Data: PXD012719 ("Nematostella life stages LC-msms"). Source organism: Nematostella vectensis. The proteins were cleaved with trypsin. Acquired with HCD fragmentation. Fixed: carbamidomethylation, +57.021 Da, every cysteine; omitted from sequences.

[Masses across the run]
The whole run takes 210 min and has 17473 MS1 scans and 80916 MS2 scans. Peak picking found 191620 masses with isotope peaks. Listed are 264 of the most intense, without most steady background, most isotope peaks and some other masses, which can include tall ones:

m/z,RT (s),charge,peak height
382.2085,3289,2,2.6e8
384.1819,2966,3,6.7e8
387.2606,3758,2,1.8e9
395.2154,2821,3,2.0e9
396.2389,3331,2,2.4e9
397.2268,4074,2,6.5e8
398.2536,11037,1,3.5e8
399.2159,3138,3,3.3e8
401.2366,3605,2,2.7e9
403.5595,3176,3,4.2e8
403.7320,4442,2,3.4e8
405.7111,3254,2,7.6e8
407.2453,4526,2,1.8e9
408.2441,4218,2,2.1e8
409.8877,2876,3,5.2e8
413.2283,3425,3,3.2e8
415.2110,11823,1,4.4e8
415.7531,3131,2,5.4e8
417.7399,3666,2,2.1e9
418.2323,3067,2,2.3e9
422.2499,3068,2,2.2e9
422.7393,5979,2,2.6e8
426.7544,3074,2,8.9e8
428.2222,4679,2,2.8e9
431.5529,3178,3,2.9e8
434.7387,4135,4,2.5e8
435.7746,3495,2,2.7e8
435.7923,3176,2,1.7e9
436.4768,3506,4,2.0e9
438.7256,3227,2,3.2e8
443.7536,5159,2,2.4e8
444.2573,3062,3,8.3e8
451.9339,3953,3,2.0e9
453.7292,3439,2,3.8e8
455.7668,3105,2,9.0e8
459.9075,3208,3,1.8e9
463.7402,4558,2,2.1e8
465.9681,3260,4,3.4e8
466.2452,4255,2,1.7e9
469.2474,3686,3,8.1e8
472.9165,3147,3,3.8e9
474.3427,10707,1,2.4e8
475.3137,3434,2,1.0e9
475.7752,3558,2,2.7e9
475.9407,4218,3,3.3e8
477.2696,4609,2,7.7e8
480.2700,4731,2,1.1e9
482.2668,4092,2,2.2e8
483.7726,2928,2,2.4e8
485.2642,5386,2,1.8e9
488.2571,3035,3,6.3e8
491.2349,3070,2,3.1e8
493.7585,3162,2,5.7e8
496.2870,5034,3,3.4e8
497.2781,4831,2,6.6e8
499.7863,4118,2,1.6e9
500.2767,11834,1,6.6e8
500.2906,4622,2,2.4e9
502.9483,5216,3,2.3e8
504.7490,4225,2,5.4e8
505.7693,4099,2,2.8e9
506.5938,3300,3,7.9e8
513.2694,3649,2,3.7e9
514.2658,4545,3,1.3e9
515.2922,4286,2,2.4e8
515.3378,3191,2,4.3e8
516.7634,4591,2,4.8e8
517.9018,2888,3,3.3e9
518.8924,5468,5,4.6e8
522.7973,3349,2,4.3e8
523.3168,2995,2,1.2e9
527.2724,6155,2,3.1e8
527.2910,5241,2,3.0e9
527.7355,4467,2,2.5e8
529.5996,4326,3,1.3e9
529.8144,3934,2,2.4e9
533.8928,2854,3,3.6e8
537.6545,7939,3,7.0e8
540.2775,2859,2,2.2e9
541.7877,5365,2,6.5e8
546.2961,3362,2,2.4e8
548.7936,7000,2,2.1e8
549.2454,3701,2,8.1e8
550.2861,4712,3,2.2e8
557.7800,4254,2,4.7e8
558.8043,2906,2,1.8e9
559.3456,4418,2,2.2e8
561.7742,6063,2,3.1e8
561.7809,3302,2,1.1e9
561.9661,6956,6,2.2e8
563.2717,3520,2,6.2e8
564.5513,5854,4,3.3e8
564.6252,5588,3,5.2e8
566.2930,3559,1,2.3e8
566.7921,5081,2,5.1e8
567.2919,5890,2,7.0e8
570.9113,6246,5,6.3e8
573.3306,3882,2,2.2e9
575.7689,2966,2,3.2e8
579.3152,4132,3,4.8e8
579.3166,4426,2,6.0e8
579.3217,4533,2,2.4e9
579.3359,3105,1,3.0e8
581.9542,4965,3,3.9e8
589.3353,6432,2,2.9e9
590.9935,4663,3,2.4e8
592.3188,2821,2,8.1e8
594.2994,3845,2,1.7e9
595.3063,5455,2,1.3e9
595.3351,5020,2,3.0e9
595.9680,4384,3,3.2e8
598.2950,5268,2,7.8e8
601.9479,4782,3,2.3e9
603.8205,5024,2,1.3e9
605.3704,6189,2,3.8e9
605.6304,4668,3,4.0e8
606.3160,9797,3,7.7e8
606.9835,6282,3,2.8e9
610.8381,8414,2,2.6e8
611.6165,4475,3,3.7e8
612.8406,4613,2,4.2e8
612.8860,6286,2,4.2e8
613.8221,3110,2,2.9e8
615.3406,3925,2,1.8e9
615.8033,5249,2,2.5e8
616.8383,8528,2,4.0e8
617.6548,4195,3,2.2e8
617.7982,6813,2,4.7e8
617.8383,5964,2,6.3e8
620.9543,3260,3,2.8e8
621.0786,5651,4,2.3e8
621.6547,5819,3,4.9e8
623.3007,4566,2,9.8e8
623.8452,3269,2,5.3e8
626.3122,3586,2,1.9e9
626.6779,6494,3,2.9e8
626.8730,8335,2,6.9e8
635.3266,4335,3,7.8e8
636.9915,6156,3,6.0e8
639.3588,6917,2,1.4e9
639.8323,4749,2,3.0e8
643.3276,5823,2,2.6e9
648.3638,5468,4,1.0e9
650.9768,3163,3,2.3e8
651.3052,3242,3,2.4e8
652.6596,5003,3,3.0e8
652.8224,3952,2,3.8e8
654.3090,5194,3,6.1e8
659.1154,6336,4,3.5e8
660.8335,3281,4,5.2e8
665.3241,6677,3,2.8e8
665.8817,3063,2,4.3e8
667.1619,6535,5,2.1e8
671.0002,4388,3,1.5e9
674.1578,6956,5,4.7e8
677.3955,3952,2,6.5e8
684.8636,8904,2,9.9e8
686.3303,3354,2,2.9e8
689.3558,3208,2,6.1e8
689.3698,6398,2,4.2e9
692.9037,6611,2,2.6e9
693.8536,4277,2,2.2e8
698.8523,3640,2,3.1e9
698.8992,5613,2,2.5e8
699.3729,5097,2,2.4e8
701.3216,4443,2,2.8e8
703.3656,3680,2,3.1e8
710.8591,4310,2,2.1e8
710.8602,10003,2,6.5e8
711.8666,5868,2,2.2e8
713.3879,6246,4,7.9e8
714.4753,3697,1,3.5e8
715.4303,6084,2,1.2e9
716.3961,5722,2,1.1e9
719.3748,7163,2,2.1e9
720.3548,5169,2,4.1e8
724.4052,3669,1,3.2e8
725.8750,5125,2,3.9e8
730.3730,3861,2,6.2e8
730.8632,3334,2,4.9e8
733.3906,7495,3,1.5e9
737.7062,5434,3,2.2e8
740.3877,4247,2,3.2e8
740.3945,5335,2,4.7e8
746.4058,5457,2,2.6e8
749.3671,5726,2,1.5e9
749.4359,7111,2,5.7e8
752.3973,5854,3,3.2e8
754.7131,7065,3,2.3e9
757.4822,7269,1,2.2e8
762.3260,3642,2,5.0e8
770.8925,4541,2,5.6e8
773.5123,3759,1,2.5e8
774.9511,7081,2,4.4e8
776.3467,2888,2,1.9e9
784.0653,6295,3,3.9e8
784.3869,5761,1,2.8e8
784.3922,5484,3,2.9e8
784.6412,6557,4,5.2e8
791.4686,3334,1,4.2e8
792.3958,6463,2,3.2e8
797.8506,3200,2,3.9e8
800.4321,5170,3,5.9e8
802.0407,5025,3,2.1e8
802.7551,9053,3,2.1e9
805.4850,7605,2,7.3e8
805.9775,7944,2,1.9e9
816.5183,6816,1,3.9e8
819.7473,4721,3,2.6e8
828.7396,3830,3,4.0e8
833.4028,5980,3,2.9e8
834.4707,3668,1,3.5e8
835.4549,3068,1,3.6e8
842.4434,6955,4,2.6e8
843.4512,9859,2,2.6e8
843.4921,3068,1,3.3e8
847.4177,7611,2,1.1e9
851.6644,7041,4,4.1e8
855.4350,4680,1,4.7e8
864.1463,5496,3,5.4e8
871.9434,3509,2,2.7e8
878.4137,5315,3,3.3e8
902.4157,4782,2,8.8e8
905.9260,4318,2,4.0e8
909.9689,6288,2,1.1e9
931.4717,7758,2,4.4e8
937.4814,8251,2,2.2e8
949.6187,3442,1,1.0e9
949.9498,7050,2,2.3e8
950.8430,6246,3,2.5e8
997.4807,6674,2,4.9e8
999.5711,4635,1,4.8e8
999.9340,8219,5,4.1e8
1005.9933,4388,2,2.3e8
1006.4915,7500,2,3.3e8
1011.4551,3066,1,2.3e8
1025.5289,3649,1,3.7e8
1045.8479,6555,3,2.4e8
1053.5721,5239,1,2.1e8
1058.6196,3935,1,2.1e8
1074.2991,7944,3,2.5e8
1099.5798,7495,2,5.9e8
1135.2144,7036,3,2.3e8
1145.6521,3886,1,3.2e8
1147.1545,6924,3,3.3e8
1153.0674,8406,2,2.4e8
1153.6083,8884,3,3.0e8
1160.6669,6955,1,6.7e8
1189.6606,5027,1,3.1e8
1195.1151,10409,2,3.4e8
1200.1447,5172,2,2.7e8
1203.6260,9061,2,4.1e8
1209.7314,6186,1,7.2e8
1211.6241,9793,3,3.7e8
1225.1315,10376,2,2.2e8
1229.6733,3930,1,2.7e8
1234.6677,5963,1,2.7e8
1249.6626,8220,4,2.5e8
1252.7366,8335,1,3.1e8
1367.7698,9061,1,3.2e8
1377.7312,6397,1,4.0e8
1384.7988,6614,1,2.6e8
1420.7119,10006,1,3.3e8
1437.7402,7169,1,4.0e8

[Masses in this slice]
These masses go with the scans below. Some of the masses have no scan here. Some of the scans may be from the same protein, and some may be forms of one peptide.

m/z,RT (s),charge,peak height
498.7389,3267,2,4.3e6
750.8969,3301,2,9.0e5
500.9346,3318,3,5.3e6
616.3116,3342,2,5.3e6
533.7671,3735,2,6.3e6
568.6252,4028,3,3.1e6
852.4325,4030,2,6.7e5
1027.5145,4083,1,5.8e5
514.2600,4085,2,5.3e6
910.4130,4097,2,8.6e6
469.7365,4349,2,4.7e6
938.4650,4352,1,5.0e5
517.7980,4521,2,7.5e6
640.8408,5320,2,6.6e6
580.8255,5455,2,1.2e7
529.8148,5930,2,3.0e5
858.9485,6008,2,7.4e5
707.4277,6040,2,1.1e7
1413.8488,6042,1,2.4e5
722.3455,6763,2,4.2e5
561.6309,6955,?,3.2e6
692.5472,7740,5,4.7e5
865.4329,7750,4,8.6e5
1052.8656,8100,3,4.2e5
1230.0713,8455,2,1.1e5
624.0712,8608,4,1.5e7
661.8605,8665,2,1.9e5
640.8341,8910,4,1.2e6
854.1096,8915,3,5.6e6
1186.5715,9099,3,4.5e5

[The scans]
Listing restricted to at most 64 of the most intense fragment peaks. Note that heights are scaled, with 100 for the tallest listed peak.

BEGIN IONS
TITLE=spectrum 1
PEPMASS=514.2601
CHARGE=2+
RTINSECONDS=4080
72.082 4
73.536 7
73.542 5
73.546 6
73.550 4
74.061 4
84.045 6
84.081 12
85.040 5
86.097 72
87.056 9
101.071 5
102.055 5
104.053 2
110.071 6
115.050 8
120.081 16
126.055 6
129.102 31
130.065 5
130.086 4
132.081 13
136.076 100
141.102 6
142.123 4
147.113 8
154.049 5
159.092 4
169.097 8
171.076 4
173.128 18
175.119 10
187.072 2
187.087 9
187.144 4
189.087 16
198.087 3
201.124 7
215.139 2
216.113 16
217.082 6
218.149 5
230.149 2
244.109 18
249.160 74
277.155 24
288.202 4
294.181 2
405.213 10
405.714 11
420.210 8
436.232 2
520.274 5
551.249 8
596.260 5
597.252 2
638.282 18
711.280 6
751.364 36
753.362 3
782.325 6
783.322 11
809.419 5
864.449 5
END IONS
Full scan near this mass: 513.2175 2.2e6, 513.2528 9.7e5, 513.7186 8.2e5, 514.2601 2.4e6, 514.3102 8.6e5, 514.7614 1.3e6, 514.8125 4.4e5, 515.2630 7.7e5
First choice: YLLSMGSEK
Match probability: 0.99
From: NAD(P) transhydrogenase, mitochondrial (NEMVEDRAFT_v1g211039, A7SEI9)
Labelled peaks: 84.05: immonium E-18; 84.08: immonium K-17; 86.10: immonium L/I; 102.06: immonium E; 104.05: immonium M; 129.10: y1-18; 130.09: y1-17; 136.08: immonium Y; 147.11: y1; 173.13: int LS-28; 189.09: int SE-28; 201.12: int LS; 217.08: int SE; 249.16: a2; 277.16: b2; 420.21: y4; 551.25: y5; 638.28: y6; 751.36: y7; 864.45: y8

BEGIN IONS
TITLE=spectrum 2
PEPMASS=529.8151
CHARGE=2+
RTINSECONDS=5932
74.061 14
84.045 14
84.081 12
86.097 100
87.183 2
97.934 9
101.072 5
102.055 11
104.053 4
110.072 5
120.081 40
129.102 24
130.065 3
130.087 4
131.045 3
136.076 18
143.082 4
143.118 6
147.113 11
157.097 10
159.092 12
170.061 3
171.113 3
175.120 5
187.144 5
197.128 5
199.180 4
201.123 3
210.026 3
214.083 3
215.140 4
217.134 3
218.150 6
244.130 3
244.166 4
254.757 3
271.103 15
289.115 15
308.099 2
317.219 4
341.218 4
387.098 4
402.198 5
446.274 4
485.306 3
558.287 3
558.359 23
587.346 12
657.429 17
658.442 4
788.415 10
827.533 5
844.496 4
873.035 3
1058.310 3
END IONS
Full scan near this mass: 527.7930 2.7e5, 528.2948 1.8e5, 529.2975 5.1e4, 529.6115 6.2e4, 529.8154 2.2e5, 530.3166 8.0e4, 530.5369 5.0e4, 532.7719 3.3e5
First choice: (carb)-STGLVGLAVAK
Match probability: 0.90
From: NADH dehydrogenase [ubiquinone] 1 alpha subcomplex subunit 5 (NEMVEDRAFT_v1g210064, A7SCA4)
Labelled peaks: 74.06: immonium T; 84.08: immonium K-17; 86.10: immonium L/I; 129.10: y1-18; 130.09: y1-17; 131.05: b1; 143.12: int GL-28; 147.11: y1; 157.10: int VG; 171.11: int GL; 201.12: y2-17; 214.08: b2-18; 218.15: y2; 271.10: b3-18; 289.12: b3; 317.22: y3; 341.22: int VGLA; 402.20: b4; 558.29: b6; 558.36: y6; 657.43: y7; 827.53: y9

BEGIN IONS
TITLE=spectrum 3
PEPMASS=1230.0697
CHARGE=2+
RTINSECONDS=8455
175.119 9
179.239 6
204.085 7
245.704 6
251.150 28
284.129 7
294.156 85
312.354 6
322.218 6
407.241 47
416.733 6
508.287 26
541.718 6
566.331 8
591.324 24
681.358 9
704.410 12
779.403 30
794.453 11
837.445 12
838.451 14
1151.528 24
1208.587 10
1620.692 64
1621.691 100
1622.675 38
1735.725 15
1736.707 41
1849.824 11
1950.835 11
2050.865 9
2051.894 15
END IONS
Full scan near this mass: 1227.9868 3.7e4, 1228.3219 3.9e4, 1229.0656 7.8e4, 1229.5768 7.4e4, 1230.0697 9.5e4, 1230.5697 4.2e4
First choice: unknown

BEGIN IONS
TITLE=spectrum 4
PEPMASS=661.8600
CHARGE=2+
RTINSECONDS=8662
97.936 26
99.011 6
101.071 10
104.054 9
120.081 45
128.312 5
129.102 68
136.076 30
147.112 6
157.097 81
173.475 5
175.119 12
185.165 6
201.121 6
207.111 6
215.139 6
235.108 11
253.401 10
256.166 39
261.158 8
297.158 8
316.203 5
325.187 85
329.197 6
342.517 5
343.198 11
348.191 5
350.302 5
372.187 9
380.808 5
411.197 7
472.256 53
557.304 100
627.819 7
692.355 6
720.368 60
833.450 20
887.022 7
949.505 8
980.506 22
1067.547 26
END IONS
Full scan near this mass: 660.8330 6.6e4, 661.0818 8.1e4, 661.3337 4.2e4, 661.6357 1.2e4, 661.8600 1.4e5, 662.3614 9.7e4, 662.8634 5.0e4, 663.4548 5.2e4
First choice: (carb)-LVSFLYPAQNK
Match probability: 0.90
From: NAD(P) transhydrogenase, mitochondrial (NEMVEDRAFT_v1g211039, A7SEI9)
Labelled peaks: 101.07: immonium Q; 120.08: immonium F; 129.10: a1; 136.08: immonium Y; 147.11: y1; 157.10: b1; 207.11: int SF-28; 235.11: int SF; 256.17: b2; 261.16: y2; 297.16: int PAQ; 325.19: b3-18; 343.20: b3; 348.19: int SFL; 372.19: y3-17; 411.20: int PAQN; 472.26: b4-18; 557.30: y5; 720.37: y6; 833.45: y7; 980.51: y8; 1067.55: y9

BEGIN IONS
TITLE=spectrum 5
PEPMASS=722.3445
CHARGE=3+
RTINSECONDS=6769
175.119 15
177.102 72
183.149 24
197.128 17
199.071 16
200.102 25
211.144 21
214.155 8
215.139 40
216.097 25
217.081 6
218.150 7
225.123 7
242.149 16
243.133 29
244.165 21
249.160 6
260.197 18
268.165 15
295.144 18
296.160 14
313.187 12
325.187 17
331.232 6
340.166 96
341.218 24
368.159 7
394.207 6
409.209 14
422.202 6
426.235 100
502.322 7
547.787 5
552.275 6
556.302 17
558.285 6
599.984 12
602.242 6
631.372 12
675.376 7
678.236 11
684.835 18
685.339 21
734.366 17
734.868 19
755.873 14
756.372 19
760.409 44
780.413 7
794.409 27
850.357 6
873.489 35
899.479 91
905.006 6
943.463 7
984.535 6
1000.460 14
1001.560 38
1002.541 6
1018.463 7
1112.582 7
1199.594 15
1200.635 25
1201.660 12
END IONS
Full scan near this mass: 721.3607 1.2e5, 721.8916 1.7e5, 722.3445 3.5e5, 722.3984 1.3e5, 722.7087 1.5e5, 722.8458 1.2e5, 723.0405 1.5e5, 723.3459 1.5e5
First choice: none found

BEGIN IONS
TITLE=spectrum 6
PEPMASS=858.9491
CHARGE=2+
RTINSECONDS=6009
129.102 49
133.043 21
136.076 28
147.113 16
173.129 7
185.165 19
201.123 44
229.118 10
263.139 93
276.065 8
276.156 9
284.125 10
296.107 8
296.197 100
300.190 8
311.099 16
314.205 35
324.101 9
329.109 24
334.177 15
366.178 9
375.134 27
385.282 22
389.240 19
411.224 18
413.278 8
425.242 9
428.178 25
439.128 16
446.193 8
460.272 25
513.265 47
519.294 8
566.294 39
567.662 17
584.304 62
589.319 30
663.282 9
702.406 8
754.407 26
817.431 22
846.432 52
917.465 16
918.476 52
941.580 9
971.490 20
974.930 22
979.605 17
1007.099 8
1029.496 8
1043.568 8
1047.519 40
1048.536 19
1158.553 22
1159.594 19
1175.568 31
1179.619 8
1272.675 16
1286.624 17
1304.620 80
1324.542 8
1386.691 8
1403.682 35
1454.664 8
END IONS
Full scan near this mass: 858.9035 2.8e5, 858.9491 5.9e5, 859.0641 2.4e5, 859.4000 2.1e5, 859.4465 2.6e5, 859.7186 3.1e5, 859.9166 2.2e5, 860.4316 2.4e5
First choice: LSIVEQETDIEALEK
Match probability: 0.99
From: NADH dehydrogenase [ubiquinone] 1 alpha subcomplex subunit 5 (NEMVEDRAFT_v1g210064, A7SCA4)
Labelled peaks: 129.10: y1-18; 147.11: y1; 173.13: a2; 201.12: b2; 229.12: int VE; 276.16: y2; 296.20: b3-18; 300.19: int SIV; 314.21: b3; 385.28: a4; 389.24: y3; 413.28: b4; 460.27: y4; 589.32: y5; 702.41: y6; 817.43: y7; 918.48: y8; 1029.50: y9-18; 1047.52: y9; 1158.55: y10-17; 1175.57: y10; 1286.62: y11-18; 1304.62: y11; 1403.68: y12

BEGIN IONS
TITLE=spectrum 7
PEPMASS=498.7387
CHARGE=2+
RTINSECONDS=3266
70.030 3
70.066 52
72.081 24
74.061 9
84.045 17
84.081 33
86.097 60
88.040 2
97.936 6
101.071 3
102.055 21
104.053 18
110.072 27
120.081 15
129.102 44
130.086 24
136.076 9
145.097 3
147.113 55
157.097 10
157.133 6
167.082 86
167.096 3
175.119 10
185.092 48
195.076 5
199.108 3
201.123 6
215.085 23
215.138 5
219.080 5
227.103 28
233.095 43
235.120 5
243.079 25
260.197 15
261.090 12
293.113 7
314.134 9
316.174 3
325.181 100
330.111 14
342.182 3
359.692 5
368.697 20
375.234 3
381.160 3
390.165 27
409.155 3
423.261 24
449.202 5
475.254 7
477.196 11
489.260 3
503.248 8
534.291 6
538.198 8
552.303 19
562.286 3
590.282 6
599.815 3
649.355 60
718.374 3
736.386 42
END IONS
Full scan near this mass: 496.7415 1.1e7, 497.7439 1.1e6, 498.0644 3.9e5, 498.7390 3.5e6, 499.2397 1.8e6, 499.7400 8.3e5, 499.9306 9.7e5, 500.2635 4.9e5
First choice: EMSPEYIK
Match probability: 0.99
From: NAD(P) transhydrogenase, mitochondrial (NEMVEDRAFT_v1g211039, A7SEI9)
Labelled peaks: 70.07: immonium P; 84.05: immonium E-18; 84.08: immonium K-17; 86.10: immonium L/I; 102.06: a1; 104.05: immonium M; 129.10: y1-18; 130.09: y1-17; 136.08: immonium Y; 147.11: y1; 157.10: int SP-28; 167.08: int SP-18; 185.09: int SP; 199.11: int PE-28; 219.08: int MS; 227.10: int PE; 233.10: a2; 243.08: b2-18; 260.20: y2; 261.09: b2; 293.11: int EY; 314.13: int SPE; 316.17: y5-18^2+; 325.18: y5^2+; 330.11: b3-18; 359.69: y6-18^2+; 368.70: y6^2+; 390.17: int PEY; 423.26: y3; 477.20: int SPEY; 503.25: int PEYI; 534.29: y4-18; 552.30: y4; 649.36: y5; 718.37: y6-18; 736.39: y6

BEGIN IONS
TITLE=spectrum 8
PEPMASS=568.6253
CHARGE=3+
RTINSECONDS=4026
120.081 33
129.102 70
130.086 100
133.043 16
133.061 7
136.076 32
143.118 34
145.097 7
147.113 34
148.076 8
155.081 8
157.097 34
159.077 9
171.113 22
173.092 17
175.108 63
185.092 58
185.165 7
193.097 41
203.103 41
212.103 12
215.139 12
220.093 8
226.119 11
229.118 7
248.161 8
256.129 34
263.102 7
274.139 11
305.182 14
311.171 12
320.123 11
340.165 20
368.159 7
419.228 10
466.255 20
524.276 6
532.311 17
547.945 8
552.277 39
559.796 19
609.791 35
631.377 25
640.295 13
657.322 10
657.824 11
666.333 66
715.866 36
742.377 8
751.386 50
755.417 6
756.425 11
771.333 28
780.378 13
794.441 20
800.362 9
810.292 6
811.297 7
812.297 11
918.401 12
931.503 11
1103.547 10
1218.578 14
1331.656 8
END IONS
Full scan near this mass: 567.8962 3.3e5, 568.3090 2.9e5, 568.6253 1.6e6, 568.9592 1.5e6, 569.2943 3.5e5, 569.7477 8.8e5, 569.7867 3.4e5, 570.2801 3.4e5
First choice: TTAVLDGDHYVLNGTK
Match probability: 0.99
From: Short-chain specific acyl-CoA dehydrogenase, mitochondrial (NEMVEDRAFT_v1g179716, A7RMA8)
Labelled peaks: 129.10: y1-18; 130.09: y1-17; 136.08: immonium Y; 143.12: int AV-28; 145.10: int TA-28; 147.11: y1; 155.08: int TA-18; 159.08: int GT; 171.11: int AV; 173.09: int TA; 175.11: a2; 185.09: b2-18; 203.10: b2; 229.12: int LD; 248.16: y2; 256.13: b3-18; 274.14: b3; 305.18: y3; 419.23: y4; 466.26: y8^2+; 532.31: y5; 552.28: y10^2+; 609.79: y11^2+; 631.38: y6; 657.32: y12-18^2+; 657.82: y12-17^2+; 666.33: y12^2+; 715.87: y13^2+; 742.38: y14-18^2+; 751.39: y14^2+; 794.44: y7; 931.50: y8; 1103.55: y10; 1218.58: y11; 1331.66: y12

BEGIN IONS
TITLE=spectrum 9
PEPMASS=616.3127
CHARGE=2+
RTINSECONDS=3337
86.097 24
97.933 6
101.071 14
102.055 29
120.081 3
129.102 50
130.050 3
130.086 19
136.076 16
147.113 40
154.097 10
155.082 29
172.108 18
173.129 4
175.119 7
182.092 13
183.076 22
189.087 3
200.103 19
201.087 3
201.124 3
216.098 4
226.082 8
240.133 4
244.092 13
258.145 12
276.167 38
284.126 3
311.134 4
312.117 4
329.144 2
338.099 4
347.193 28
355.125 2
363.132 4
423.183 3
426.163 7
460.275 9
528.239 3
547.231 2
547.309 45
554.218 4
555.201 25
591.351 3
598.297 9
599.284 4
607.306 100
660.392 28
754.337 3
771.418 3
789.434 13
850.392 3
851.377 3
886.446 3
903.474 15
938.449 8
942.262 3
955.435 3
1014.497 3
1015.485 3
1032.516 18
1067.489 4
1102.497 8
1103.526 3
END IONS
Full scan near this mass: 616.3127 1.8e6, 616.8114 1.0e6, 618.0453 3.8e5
First choice: QAENELSLAEK
Match probability: 0.99
From: NADH dehydrogenase [ubiquinone] 1 alpha subcomplex subunit 5 (NEMVEDRAFT_v1g210064, A7SCA4)
Labelled peaks: 86.10: immonium L/I; 101.07: a1; 102.06: immonium E; 129.10: y1-18; 130.09: y1-17; 147.11: y1; 172.11: a2; 173.13: int LS-28; 182.09: b2-18; 183.08: b2-17; 200.10: b2; 201.09: int AE; 201.12: int LS; 216.10: int EN-28; 226.08: int EN-18; 244.09: int EN; 258.15: y2-18; 311.13: b3-18; 312.12: b3-17; 329.14: b3; 347.19: y3; 426.16: b4-17; 460.28: y4; 547.31: y5; 554.22: b5-18; 555.20: b5-17; 607.31: prec-18^2+; 660.39: y6; 754.34: b7-18; 771.42: y7-18; 789.43: y7; 886.45: y8-17; 903.47: y8; 938.45: b9-18; 1015.49: y9-17; 1032.52: y9; 1067.49: b10-18

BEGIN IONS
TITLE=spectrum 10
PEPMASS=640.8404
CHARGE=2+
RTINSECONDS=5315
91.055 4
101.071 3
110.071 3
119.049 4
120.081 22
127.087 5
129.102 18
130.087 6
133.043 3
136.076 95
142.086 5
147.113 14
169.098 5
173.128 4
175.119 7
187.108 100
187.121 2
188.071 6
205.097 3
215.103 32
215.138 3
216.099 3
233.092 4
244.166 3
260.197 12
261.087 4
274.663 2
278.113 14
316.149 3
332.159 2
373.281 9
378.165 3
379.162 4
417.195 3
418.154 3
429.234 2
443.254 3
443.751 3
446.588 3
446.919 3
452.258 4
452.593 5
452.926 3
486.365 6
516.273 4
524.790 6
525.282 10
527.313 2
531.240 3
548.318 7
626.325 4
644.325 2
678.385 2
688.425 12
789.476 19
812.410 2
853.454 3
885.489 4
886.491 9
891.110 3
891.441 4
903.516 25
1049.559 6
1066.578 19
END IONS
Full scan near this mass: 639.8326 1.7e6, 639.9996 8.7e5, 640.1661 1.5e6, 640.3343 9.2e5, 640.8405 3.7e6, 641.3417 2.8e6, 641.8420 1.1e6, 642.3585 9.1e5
First choice: DVYNTSDIILK
Match probability: 0.99
From: NAD(P) transhydrogenase, mitochondrial (NEMVEDRAFT_v1g211039, A7SEI9)
Labelled peaks: 129.10: y1-18; 130.09: y1-17; 136.08: immonium Y; 147.11: y1; 187.11: a2; 215.10: b2; 216.10: int NT; 260.20: y2; 278.11: int YN; 316.15: int SDI; 373.28: y3; 378.17: b3; 379.16: int YNT; 417.20: int TSDI; 418.15: int NTSD; 429.23: int SDII; 443.25: y8-18^2+; 443.75: y8-17^2+; 452.26: y8^2+; 486.37: y4; 524.79: y9-18^2+; 525.28: y9-17^2+; 688.43: y6; 789.48: y7; 886.49: y8-17; 903.52: y8; 1049.56: y9-17; 1066.58: y9

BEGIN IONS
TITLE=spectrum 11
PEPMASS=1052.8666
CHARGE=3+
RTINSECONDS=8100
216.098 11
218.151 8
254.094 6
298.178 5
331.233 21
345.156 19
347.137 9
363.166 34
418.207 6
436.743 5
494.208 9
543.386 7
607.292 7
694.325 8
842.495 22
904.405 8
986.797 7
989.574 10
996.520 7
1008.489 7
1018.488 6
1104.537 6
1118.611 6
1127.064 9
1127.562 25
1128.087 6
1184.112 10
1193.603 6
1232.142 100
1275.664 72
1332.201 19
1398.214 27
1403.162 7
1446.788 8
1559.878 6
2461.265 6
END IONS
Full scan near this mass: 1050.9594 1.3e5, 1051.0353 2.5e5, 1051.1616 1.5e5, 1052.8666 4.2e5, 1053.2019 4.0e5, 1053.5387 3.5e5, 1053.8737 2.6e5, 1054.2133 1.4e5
First choice: FSQMLSPIFDQTSDIAKEEFPSDLVLAK
Match probability: 0.90
From: Thioredoxin domain-containing protein (NEMVEDRAFT_v1g237233, A7SG87)
Labelled peaks: 216.10: int SQ; 218.15: y2; 298.18: int LSP; 331.23: y3; 345.16: b3-18; 347.14: int SQM; 363.17: b3; 494.21: b4; 543.39: y5; 607.29: b5; 694.33: b6; 842.50: y8; 989.57: y9; 1118.61: y10; 1127.06: y20^2+; 1232.14: y22^2+; 1275.66: y23^2+; 1332.20: y24^2+; 1446.79: y13; 1559.88: y14

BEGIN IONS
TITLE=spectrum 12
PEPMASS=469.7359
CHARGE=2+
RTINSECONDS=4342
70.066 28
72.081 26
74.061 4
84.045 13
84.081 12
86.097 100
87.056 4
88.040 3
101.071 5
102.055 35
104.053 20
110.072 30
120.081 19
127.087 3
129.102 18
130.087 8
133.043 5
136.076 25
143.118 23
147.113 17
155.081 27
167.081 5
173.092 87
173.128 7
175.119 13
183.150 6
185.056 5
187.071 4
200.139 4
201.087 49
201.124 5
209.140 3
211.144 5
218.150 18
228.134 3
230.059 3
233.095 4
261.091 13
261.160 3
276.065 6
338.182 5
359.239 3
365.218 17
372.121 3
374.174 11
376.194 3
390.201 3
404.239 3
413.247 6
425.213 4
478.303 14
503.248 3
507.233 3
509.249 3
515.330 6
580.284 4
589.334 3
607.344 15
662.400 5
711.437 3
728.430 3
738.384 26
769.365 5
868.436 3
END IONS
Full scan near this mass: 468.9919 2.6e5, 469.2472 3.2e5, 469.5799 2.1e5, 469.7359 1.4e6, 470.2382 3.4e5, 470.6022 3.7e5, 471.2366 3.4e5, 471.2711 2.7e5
First choice: AEMELFAK
Match probability: 0.99
From: NAD(P) transhydrogenase, mitochondrial (NEMVEDRAFT_v1g211039, A7SEI9)
Labelled peaks: 84.05: immonium E-18; 84.08: immonium K-17; 86.10: immonium L/I; 102.06: immonium E; 104.05: immonium M; 120.08: immonium F; 129.10: y1-18; 130.09: y1-17; 147.11: y1; 173.09: a2; 200.14: y2-18; 201.09: b2; 201.12: y2-17; 218.15: y2; 233.10: int EM-28; 261.09: int EM; 261.16: int LF; 365.22: y3; 374.17: int MEL; 390.20: int ELF; 425.21: y7-18^2+; 478.30: y4; 589.33: y5-18; 607.34: y5; 738.38: y6

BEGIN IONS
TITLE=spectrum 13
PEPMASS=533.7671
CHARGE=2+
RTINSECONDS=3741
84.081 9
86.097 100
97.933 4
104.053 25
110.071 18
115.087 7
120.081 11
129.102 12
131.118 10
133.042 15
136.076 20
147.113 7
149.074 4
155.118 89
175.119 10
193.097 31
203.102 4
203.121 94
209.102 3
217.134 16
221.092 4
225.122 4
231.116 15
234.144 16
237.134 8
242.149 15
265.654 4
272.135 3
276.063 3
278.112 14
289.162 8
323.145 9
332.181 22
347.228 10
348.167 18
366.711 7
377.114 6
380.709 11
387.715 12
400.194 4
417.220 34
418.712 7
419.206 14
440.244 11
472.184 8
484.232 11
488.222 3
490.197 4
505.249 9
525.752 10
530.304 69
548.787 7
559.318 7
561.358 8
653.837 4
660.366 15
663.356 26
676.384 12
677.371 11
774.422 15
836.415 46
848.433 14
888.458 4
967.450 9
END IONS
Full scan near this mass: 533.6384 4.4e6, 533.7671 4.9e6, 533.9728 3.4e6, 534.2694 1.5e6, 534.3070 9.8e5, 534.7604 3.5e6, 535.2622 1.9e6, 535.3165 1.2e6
First choice: VMCDTLLSK
Match probability: 0.99
From: NAD(P) transhydrogenase, mitochondrial (NEMVEDRAFT_v1g211039, A7SEI9)
Labelled peaks: 84.08: immonium K-17; 86.10: immonium L/I; 104.05: immonium M; 129.10: y1-18; 133.04: immonium C(cam); 147.11: y1; 203.12: a2; 231.12: b2; 234.14: y2; 347.23: y3; 377.11: int CDT; 418.71: y7^2+; 484.23: y8^2+; 490.20: int CDTL; 561.36: y5; 676.38: y6; 836.42: y7; 967.45: y8

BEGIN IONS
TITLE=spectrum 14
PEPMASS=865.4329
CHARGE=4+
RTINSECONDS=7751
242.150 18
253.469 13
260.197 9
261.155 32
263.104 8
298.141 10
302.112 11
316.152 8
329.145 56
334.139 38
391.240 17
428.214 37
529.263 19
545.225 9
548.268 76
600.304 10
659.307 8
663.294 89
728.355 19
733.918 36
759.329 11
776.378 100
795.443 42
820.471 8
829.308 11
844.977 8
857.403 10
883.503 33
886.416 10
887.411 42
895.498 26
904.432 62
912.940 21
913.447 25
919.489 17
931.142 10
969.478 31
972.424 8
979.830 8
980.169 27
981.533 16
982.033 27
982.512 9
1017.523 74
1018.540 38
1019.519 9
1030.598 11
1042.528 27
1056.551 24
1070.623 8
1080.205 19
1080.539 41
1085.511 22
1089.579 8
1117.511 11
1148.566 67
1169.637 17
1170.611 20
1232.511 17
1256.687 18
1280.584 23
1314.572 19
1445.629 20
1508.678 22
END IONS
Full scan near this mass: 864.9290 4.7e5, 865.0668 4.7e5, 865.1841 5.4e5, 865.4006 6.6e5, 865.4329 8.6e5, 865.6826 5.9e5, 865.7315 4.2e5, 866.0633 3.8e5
First choice: AFDWFLEHAYNTGDTVGILHIHDLSNVMIK with an M+2 precursor
Match probability: 0.90
From: UspA domain-containing protein (NEMVEDRAFT_v1g211421, A7SFD3)
Labelled peaks: 260.20: y2; 298.14: int DTV-18; 316.15: int DTV; 334.14: b3; 391.24: y3; 795.44: y14^2+; 844.98: y15^2+; 895.50: y16^2+; 919.49: y8; 979.83: y26^3+; 980.17: y26^3+ M+1; 981.53: y18^2+; 982.03: y18^2+ M+1; 1056.55: y9; 1080.21: y28^3+; 1080.54: y20-17^2+; 1117.51: b9; 1169.64: y10; 1170.61: y21^2+; 1280.58: b10

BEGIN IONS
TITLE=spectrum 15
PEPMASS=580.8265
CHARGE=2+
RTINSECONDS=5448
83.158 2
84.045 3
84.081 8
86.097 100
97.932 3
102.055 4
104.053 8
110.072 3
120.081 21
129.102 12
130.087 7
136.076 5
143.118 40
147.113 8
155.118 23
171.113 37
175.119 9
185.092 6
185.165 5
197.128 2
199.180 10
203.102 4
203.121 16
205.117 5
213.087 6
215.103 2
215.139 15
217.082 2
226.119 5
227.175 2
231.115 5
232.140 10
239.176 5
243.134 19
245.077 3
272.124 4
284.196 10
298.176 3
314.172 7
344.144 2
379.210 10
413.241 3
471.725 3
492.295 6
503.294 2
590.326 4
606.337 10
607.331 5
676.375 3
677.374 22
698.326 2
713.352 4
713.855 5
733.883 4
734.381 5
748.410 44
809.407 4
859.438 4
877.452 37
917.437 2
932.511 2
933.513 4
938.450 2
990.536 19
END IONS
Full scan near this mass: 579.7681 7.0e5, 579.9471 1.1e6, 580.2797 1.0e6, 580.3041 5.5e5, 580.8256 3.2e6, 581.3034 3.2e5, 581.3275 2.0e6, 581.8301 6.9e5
First choice: AVIEAANLFGR
Match probability: 0.99
From: NAD(P) transhydrogenase, mitochondrial (NEMVEDRAFT_v1g211039, A7SEI9)
Labelled peaks: 84.05: immonium E-18; 86.10: immonium L/I; 102.06: immonium E; 120.08: immonium F; 143.12: a2; 171.11: b2; 175.12: y1; 215.14: int IE-28; 232.14: y2; 243.13: int IE; 272.12: int EAA; 284.20: b3; 314.17: int IEA; 379.21: y3; 413.24: b4; 492.30: y4; 606.34: y5; 677.37: y6; 748.41: y7; 859.44: y8-18; 877.45: y8; 990.54: y9

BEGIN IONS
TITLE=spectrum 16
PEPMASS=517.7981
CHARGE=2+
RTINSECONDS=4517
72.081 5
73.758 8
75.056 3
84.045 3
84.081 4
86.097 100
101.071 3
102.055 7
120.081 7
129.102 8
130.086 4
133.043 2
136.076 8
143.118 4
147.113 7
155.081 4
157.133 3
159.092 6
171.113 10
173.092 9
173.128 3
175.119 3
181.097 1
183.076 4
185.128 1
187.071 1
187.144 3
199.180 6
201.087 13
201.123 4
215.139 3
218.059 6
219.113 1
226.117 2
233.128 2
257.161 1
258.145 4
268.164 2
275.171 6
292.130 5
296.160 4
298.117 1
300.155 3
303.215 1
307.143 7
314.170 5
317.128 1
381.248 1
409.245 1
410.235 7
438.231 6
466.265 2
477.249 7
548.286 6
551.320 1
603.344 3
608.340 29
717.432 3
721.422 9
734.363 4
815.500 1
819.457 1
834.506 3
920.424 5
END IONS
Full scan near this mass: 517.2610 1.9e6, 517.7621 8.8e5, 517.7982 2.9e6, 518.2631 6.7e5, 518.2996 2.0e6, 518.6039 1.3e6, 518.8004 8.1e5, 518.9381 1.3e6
First choice: EALIGLYQK
Match probability: 0.99
From: NADH dehydrogenase [ubiquinone] 1 alpha subcomplex subunit 5 (NEMVEDRAFT_v1g210064, A7SCA4)
Labelled peaks: 84.05: immonium E-18; 84.08: immonium K-17; 86.10: immonium L/I; 101.07: immonium Q; 102.06: a1; 129.10: y1-18; 130.09: y1-17; 136.08: immonium Y; 147.11: y1; 157.13: int AL-28; 173.09: a2; 183.08: b2-18; 185.13: int AL; 201.09: b2; 257.16: y2-18; 258.15: y2-17; 275.17: y2; 292.13: int YQ; 296.16: b3-18; 314.17: b3; 409.25: b4-18; 438.23: y3; 466.27: b5-18; 551.32: y4; 608.34: y5; 721.42: y6; 834.51: y7
Another precursor seems to contribute: LGEWAGLCK (2+, m/z 517.26): 171.11: b2; 300.16: b3; 307.14: y2; 477.25: y4; 548.29: y5; 734.36: y6; 920.42: y8

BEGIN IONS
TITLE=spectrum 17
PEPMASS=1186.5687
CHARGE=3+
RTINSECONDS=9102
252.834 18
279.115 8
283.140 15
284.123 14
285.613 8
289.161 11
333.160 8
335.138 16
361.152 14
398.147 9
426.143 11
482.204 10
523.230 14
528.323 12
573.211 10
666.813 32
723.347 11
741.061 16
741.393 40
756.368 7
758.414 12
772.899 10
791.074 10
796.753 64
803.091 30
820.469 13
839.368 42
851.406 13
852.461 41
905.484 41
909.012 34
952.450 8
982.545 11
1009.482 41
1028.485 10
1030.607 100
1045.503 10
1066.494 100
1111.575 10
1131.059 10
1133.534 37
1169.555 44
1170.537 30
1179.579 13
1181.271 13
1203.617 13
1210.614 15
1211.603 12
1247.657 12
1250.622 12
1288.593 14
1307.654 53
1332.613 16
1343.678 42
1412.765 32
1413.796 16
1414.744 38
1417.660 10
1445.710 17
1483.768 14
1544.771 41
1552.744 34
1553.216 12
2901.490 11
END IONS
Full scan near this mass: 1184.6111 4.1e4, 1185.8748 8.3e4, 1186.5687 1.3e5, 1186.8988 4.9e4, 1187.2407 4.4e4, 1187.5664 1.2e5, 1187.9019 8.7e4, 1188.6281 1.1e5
First choice: HAGYAEIDQLAYLVSSLCCVGALGGLSTQSTCR
Match probability: 0.90
From: NAD(P) transhydrogenase, mitochondrial (NEMVEDRAFT_v1g211039, A7SEI9)
Labelled peaks: 361.15: int SLC; 523.23: y4; 666.81: b12^2+; 723.35: b13^2+; 772.90: b14^2+; 839.37: y7; 851.41: b16-17^2+; 952.45: y8; 1009.48: y9; 1066.49: y10; 1169.56: b11; 1179.58: y11; 1250.62: y12; 1307.65: y13; 1332.61: b12; 1445.71: b13; 1544.77: b14; 1552.74: b30-18^2+; 1553.22: b30-17^2+

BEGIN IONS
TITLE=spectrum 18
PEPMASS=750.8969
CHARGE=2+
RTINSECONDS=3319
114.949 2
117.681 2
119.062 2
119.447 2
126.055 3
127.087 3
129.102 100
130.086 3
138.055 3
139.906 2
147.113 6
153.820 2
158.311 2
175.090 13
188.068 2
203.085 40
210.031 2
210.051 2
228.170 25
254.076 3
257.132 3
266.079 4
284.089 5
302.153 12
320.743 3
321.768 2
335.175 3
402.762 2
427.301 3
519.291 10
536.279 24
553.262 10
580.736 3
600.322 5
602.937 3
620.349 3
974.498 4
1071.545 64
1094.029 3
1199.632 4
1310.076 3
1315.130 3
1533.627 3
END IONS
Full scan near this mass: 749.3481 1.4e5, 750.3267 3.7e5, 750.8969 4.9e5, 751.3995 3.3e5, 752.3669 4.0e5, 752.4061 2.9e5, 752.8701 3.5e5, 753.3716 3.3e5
First choice: AMVKPPEQTPFQK
Match probability: 0.99
From: NAD(P) transhydrogenase, mitochondrial (NEMVEDRAFT_v1g211039, A7SEI9)
Labelled peaks: 129.10: y1-18; 130.09: y1-17; 147.11: y1; 175.09: a2; 203.09: b2; 228.17: int VK; 302.15: b3; 519.29: y4; 536.28: y9^2+; 553.26: int PPEQT; 600.32: y10^2+; 620.35: y5; 974.50: y8; 1071.55: y9; 1199.63: y10

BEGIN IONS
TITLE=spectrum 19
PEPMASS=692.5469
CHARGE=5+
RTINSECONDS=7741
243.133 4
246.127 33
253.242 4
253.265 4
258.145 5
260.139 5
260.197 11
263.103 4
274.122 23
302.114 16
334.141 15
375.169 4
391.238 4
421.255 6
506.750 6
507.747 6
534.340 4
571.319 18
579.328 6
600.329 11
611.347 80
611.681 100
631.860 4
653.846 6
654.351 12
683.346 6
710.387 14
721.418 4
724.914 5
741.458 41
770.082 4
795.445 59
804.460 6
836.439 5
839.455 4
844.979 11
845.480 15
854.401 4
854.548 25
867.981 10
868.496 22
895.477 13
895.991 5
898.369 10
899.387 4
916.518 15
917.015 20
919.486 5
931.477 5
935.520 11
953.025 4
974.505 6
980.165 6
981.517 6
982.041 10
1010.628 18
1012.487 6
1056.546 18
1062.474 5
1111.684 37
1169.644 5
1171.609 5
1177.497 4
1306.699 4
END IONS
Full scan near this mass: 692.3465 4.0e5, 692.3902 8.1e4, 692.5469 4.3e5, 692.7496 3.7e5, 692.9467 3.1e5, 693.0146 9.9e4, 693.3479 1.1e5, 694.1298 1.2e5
First choice: AFDWFLEHAYNTGDTVGILHIHDLSNVMIK with an M+2 precursor
Match probability: 0.80
Other possibilities: AFDWFLEHAYN(deam)TGDTVGILHIHDLSNVMIK with an M+1 precursor (prob. 0.10)
The extra dalton could be deamidation or an isotope peak.
From: UspA domain-containing protein (NEMVEDRAFT_v1g211421, A7SFD3)
Labelled peaks (first sequence): 260.20: y2; 334.14: b3; 391.24: y3; 653.85: y11^2+; 654.35: y11^2+ M+1; 710.39: y12^2+; 795.45: y14^2+; 804.46: y7; 844.98: y15^2+; 845.48: y15^2+ M+1; 919.49: y8; 953.03: y17^2+; 981.52: y18^2+; 1056.55: y9; 1169.64: y10; 1306.70: y11

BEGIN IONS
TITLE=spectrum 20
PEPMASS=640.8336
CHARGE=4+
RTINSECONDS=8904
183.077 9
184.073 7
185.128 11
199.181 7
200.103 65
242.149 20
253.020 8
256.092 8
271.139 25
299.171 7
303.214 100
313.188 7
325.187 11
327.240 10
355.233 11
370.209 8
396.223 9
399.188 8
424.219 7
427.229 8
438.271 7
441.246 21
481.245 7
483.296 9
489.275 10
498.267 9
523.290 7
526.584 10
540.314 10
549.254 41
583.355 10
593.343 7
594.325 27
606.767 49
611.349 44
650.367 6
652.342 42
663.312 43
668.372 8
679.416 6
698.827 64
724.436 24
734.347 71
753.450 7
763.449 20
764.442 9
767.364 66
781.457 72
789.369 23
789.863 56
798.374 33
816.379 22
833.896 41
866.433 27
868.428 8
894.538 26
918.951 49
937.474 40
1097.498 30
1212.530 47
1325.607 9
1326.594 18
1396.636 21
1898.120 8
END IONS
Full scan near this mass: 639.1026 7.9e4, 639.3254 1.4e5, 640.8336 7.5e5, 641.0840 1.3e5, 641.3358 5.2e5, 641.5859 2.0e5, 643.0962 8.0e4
First choice: IGIAGQALGIAQAALDCAVDYADKR
Match probability: 0.99
From: Short-chain specific acyl-CoA dehydrogenase, mitochondrial (NEMVEDRAFT_v1g179716, A7RMA8)
Labelled peaks: 185.13: int IA; 200.10: int QA; 242.15: int GIA; 271.14: int AQA; 299.17: int GIAG; 303.21: y2; 313.19: int QAL; 327.24: a4; 355.23: b4; 370.21: int IAGQ; 489.28: y4; 523.29: b6-17; 540.31: b6; 549.25: y9^2+; 583.36: a7; 593.34: b7-18; 594.33: b7-17; 606.77: y10^2+; 611.35: b7; 652.34: y5; 663.31: y11^2+; 698.83: y12^2+; 724.44: b8; 734.35: y13^2+; 763.45: b9-18; 764.44: b9-17; 767.36: y6; 781.46: b9; 789.37: y14-18^2+; 789.86: y14-17^2+; 798.37: y14^2+; 833.90: y15^2+; 866.43: y7; 894.54: b10; 918.95: y17^2+; 937.47: y8; 1097.50: y9; 1212.53: y10; 1325.61: y11; 1396.64: y12

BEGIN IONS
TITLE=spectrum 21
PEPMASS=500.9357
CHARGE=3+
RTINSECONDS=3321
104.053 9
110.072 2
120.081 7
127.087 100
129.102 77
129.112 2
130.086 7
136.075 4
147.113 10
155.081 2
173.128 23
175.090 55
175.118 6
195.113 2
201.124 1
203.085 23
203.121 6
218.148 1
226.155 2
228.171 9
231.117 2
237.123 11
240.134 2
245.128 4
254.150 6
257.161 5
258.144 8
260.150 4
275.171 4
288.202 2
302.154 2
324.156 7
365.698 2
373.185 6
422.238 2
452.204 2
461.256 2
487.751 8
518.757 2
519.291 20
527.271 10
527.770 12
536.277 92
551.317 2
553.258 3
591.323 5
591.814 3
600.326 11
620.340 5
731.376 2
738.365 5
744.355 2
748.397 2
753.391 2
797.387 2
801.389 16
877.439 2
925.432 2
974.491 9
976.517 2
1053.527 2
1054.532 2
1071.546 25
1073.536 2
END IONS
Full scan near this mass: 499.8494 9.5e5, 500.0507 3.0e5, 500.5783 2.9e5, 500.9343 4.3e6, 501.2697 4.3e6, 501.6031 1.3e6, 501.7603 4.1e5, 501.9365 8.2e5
Same neutral mass as scan 18, at another charge and at about the same time. Shared peaks include that scan's b3, y1, y4, y5, y8, y9, y9^2+ and y10^2+.
First choice: AMVKPPEQTPFQK
Match probability: 0.99
From: NAD(P) transhydrogenase, mitochondrial (NEMVEDRAFT_v1g211039, A7SEI9)
Labelled peaks: 104.05: immonium M; 120.08: immonium F; 129.10: y1-18; 130.09: y1-17; 147.11: y1; 175.09: a2; 195.11: int PP; 203.09: b2; 203.12: int MV-28; 226.16: int KP; 228.17: int VK; 231.12: int MV; 245.13: int PF; 257.16: y2-18; 258.14: y2-17; 260.15: y4^2+; 275.17: y2; 302.15: b3; 324.16: int PPE; 365.70: y6-18^2+; 373.19: int PFQ; 422.24: y3; 487.75: y8^2+; 519.29: y4; 527.27: y9-18^2+; 527.77: y9-18^2+ M+1; 536.28: y9^2+; 553.26: int PPEQT; 591.32: y10-18^2+; 591.81: y10-17^2+; 600.33: y10^2+; 620.34: y5; 731.38: y6-17; 748.40: y6; 753.39: b7; 877.44: y7; 974.49: y8; 1053.53: y9-18; 1071.55: y9

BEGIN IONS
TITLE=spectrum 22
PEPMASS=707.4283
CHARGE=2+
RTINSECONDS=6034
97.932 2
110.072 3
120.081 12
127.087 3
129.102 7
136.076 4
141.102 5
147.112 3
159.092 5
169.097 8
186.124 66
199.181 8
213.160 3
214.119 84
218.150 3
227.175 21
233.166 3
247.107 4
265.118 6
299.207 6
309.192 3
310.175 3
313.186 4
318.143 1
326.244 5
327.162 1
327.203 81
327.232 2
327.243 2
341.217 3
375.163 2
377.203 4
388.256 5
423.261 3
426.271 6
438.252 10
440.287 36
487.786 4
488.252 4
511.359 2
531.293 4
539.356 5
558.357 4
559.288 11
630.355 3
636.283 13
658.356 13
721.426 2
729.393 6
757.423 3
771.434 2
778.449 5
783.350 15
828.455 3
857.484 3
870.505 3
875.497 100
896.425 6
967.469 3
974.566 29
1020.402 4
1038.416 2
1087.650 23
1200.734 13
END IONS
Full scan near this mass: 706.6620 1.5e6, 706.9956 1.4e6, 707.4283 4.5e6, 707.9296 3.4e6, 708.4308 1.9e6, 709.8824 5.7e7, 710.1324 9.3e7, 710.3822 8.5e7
First choice: NVIIVPGYGLAVAK
Match probability: 0.99
From: NAD(P) transhydrogenase, mitochondrial (NEMVEDRAFT_v1g211039, A7SEI9)
Labelled peaks: 129.10: y1-18; 136.08: immonium Y; 147.11: y1; 186.12: a2; 199.18: int II-28; 213.16: int VI; 214.12: b2; 218.15: y2; 227.18: int II; 299.21: a3; 309.19: b3-18; 310.18: b3-17; 318.14: int PGY; 326.24: int VII; 327.20: b3; 341.22: int GLAV; 375.16: int PGYG; 388.26: y4; 423.26: b4-17; 438.25: y9^2+; 440.29: b4; 487.79: y10^2+; 488.25: int PGYGL; 511.36: a5; 539.36: b5; 558.36: y6; 559.29: int PGYGLA; 721.43: y7; 778.45: y8; 875.50: y9; 974.57: y10; 1087.65: y11; 1200.73: y12
Another precursor seems to contribute: EYDWKDSNLALFGSDTEK (3+, m/z 706.66): 377.20: y3; 636.28: y6; 783.35: y7; 967.47: y9; 1038.42: b8

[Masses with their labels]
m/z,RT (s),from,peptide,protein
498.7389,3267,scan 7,EMSPEYIK,"NAD(P) transhydrogenase, mitochondrial (A7SEI9)"
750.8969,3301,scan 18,AMVKPPEQTPFQK,"NAD(P) transhydrogenase, mitochondrial (A7SEI9)"
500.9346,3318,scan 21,AMVKPPEQTPFQK,"NAD(P) transhydrogenase, mitochondrial (A7SEI9)"
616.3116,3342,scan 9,QAENELSLAEK,NADH dehydrogenase [ubiquinone] 1 alpha subcomplex subunit 5 (A7SCA4)
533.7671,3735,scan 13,VMCDTLLSK,"NAD(P) transhydrogenase, mitochondrial (A7SEI9)"
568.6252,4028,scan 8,TTAVLDGDHYVLNGTK,"Short-chain specific acyl-CoA dehydrogenase, mitochondrial (A7RMA8)"
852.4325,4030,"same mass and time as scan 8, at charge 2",TTAVLDGDHYVLNGTK,"Short-chain specific acyl-CoA dehydrogenase, mitochondrial (A7RMA8)"
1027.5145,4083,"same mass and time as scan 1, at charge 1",YLLSMGSEK,"NAD(P) transhydrogenase, mitochondrial (A7SEI9)"
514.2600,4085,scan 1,YLLSMGSEK,"NAD(P) transhydrogenase, mitochondrial (A7SEI9)"
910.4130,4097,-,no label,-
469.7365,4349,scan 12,AEMELFAK,"NAD(P) transhydrogenase, mitochondrial (A7SEI9)"
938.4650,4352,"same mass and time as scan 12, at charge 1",AEMELFAK,"NAD(P) transhydrogenase, mitochondrial (A7SEI9)"
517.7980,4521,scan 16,EALIGLYQK,NADH dehydrogenase [ubiquinone] 1 alpha subcomplex subunit 5 (A7SCA4)
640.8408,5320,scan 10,DVYNTSDIILK,"NAD(P) transhydrogenase, mitochondrial (A7SEI9)"
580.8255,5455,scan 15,AVIEAANLFGR,"NAD(P) transhydrogenase, mitochondrial (A7SEI9)"
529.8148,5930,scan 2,(carb)-STGLVGLAVAK,NADH dehydrogenase [ubiquinone] 1 alpha subcomplex subunit 5 (A7SCA4)
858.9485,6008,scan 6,LSIVEQETDIEALEK,NADH dehydrogenase [ubiquinone] 1 alpha subcomplex subunit 5 (A7SCA4)
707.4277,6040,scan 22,NVIIVPGYGLAVAK,"NAD(P) transhydrogenase, mitochondrial (A7SEI9)"
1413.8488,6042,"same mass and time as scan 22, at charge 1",NVIIVPGYGLAVAK,"NAD(P) transhydrogenase, mitochondrial (A7SEI9)"
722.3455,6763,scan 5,no label,-
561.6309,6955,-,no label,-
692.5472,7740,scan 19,AFDWFLEHAYNTGDTVGILHIHDLSNVMIK with an M+2 precursor (uncertain),UspA domain-containing protein (A7SFD3)
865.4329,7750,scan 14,AFDWFLEHAYNTGDTVGILHIHDLSNVMIK with an M+2 precursor,UspA domain-containing protein (A7SFD3)
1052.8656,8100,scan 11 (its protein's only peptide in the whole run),FSQMLSPIFDQTSDIAKEEFPSDLVLAK,Thioredoxin domain-containing protein (A7SG87) (rests on one peptide)
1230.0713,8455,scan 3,no label,-
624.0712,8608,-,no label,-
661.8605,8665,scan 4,(carb)-LVSFLYPAQNK,"NAD(P) transhydrogenase, mitochondrial (A7SEI9)"
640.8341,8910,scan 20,IGIAGQALGIAQAALDCAVDYADKR,"Short-chain specific acyl-CoA dehydrogenase, mitochondrial (A7RMA8)"
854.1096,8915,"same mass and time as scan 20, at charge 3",IGIAGQALGIAQAALDCAVDYADKR,"Short-chain specific acyl-CoA dehydrogenase, mitochondrial (A7RMA8)"
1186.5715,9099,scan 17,HAGYAEIDQLAYLVSSLCCVGALGGLSTQSTCR,"NAD(P) transhydrogenase, mitochondrial (A7SEI9)"

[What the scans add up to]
- Scans 1, 4, 7, 10, 12, 13, 15, 17, 18, 21 and 22: 10 peptides of NAD(P) transhydrogenase, mitochondrial (NEMVEDRAFT_v1g211039, A7SEI9). These scans cover residues 54-64, 82-92, 134-144, 222-237, 326-334, 376-388, 531-563, 844-857 and 989-997 of its 1005 residues.
- Scans 2, 6, 9 and 16: 4 peptides of NADH dehydrogenase [ubiquinone] 1 alpha subcomplex subunit 5 (NEMVEDRAFT_v1g210064, A7SCA4). These scans cover residues 8-18, 22-30, 56-70 and 83-93 of its 116 residues.
- Scans 8 and 20: 2 peptides of Short-chain specific acyl-CoA dehydrogenase, mitochondrial (NEMVEDRAFT_v1g179716, A7RMA8). These scans cover residues 175-190 and 280-304 of its 419 residues.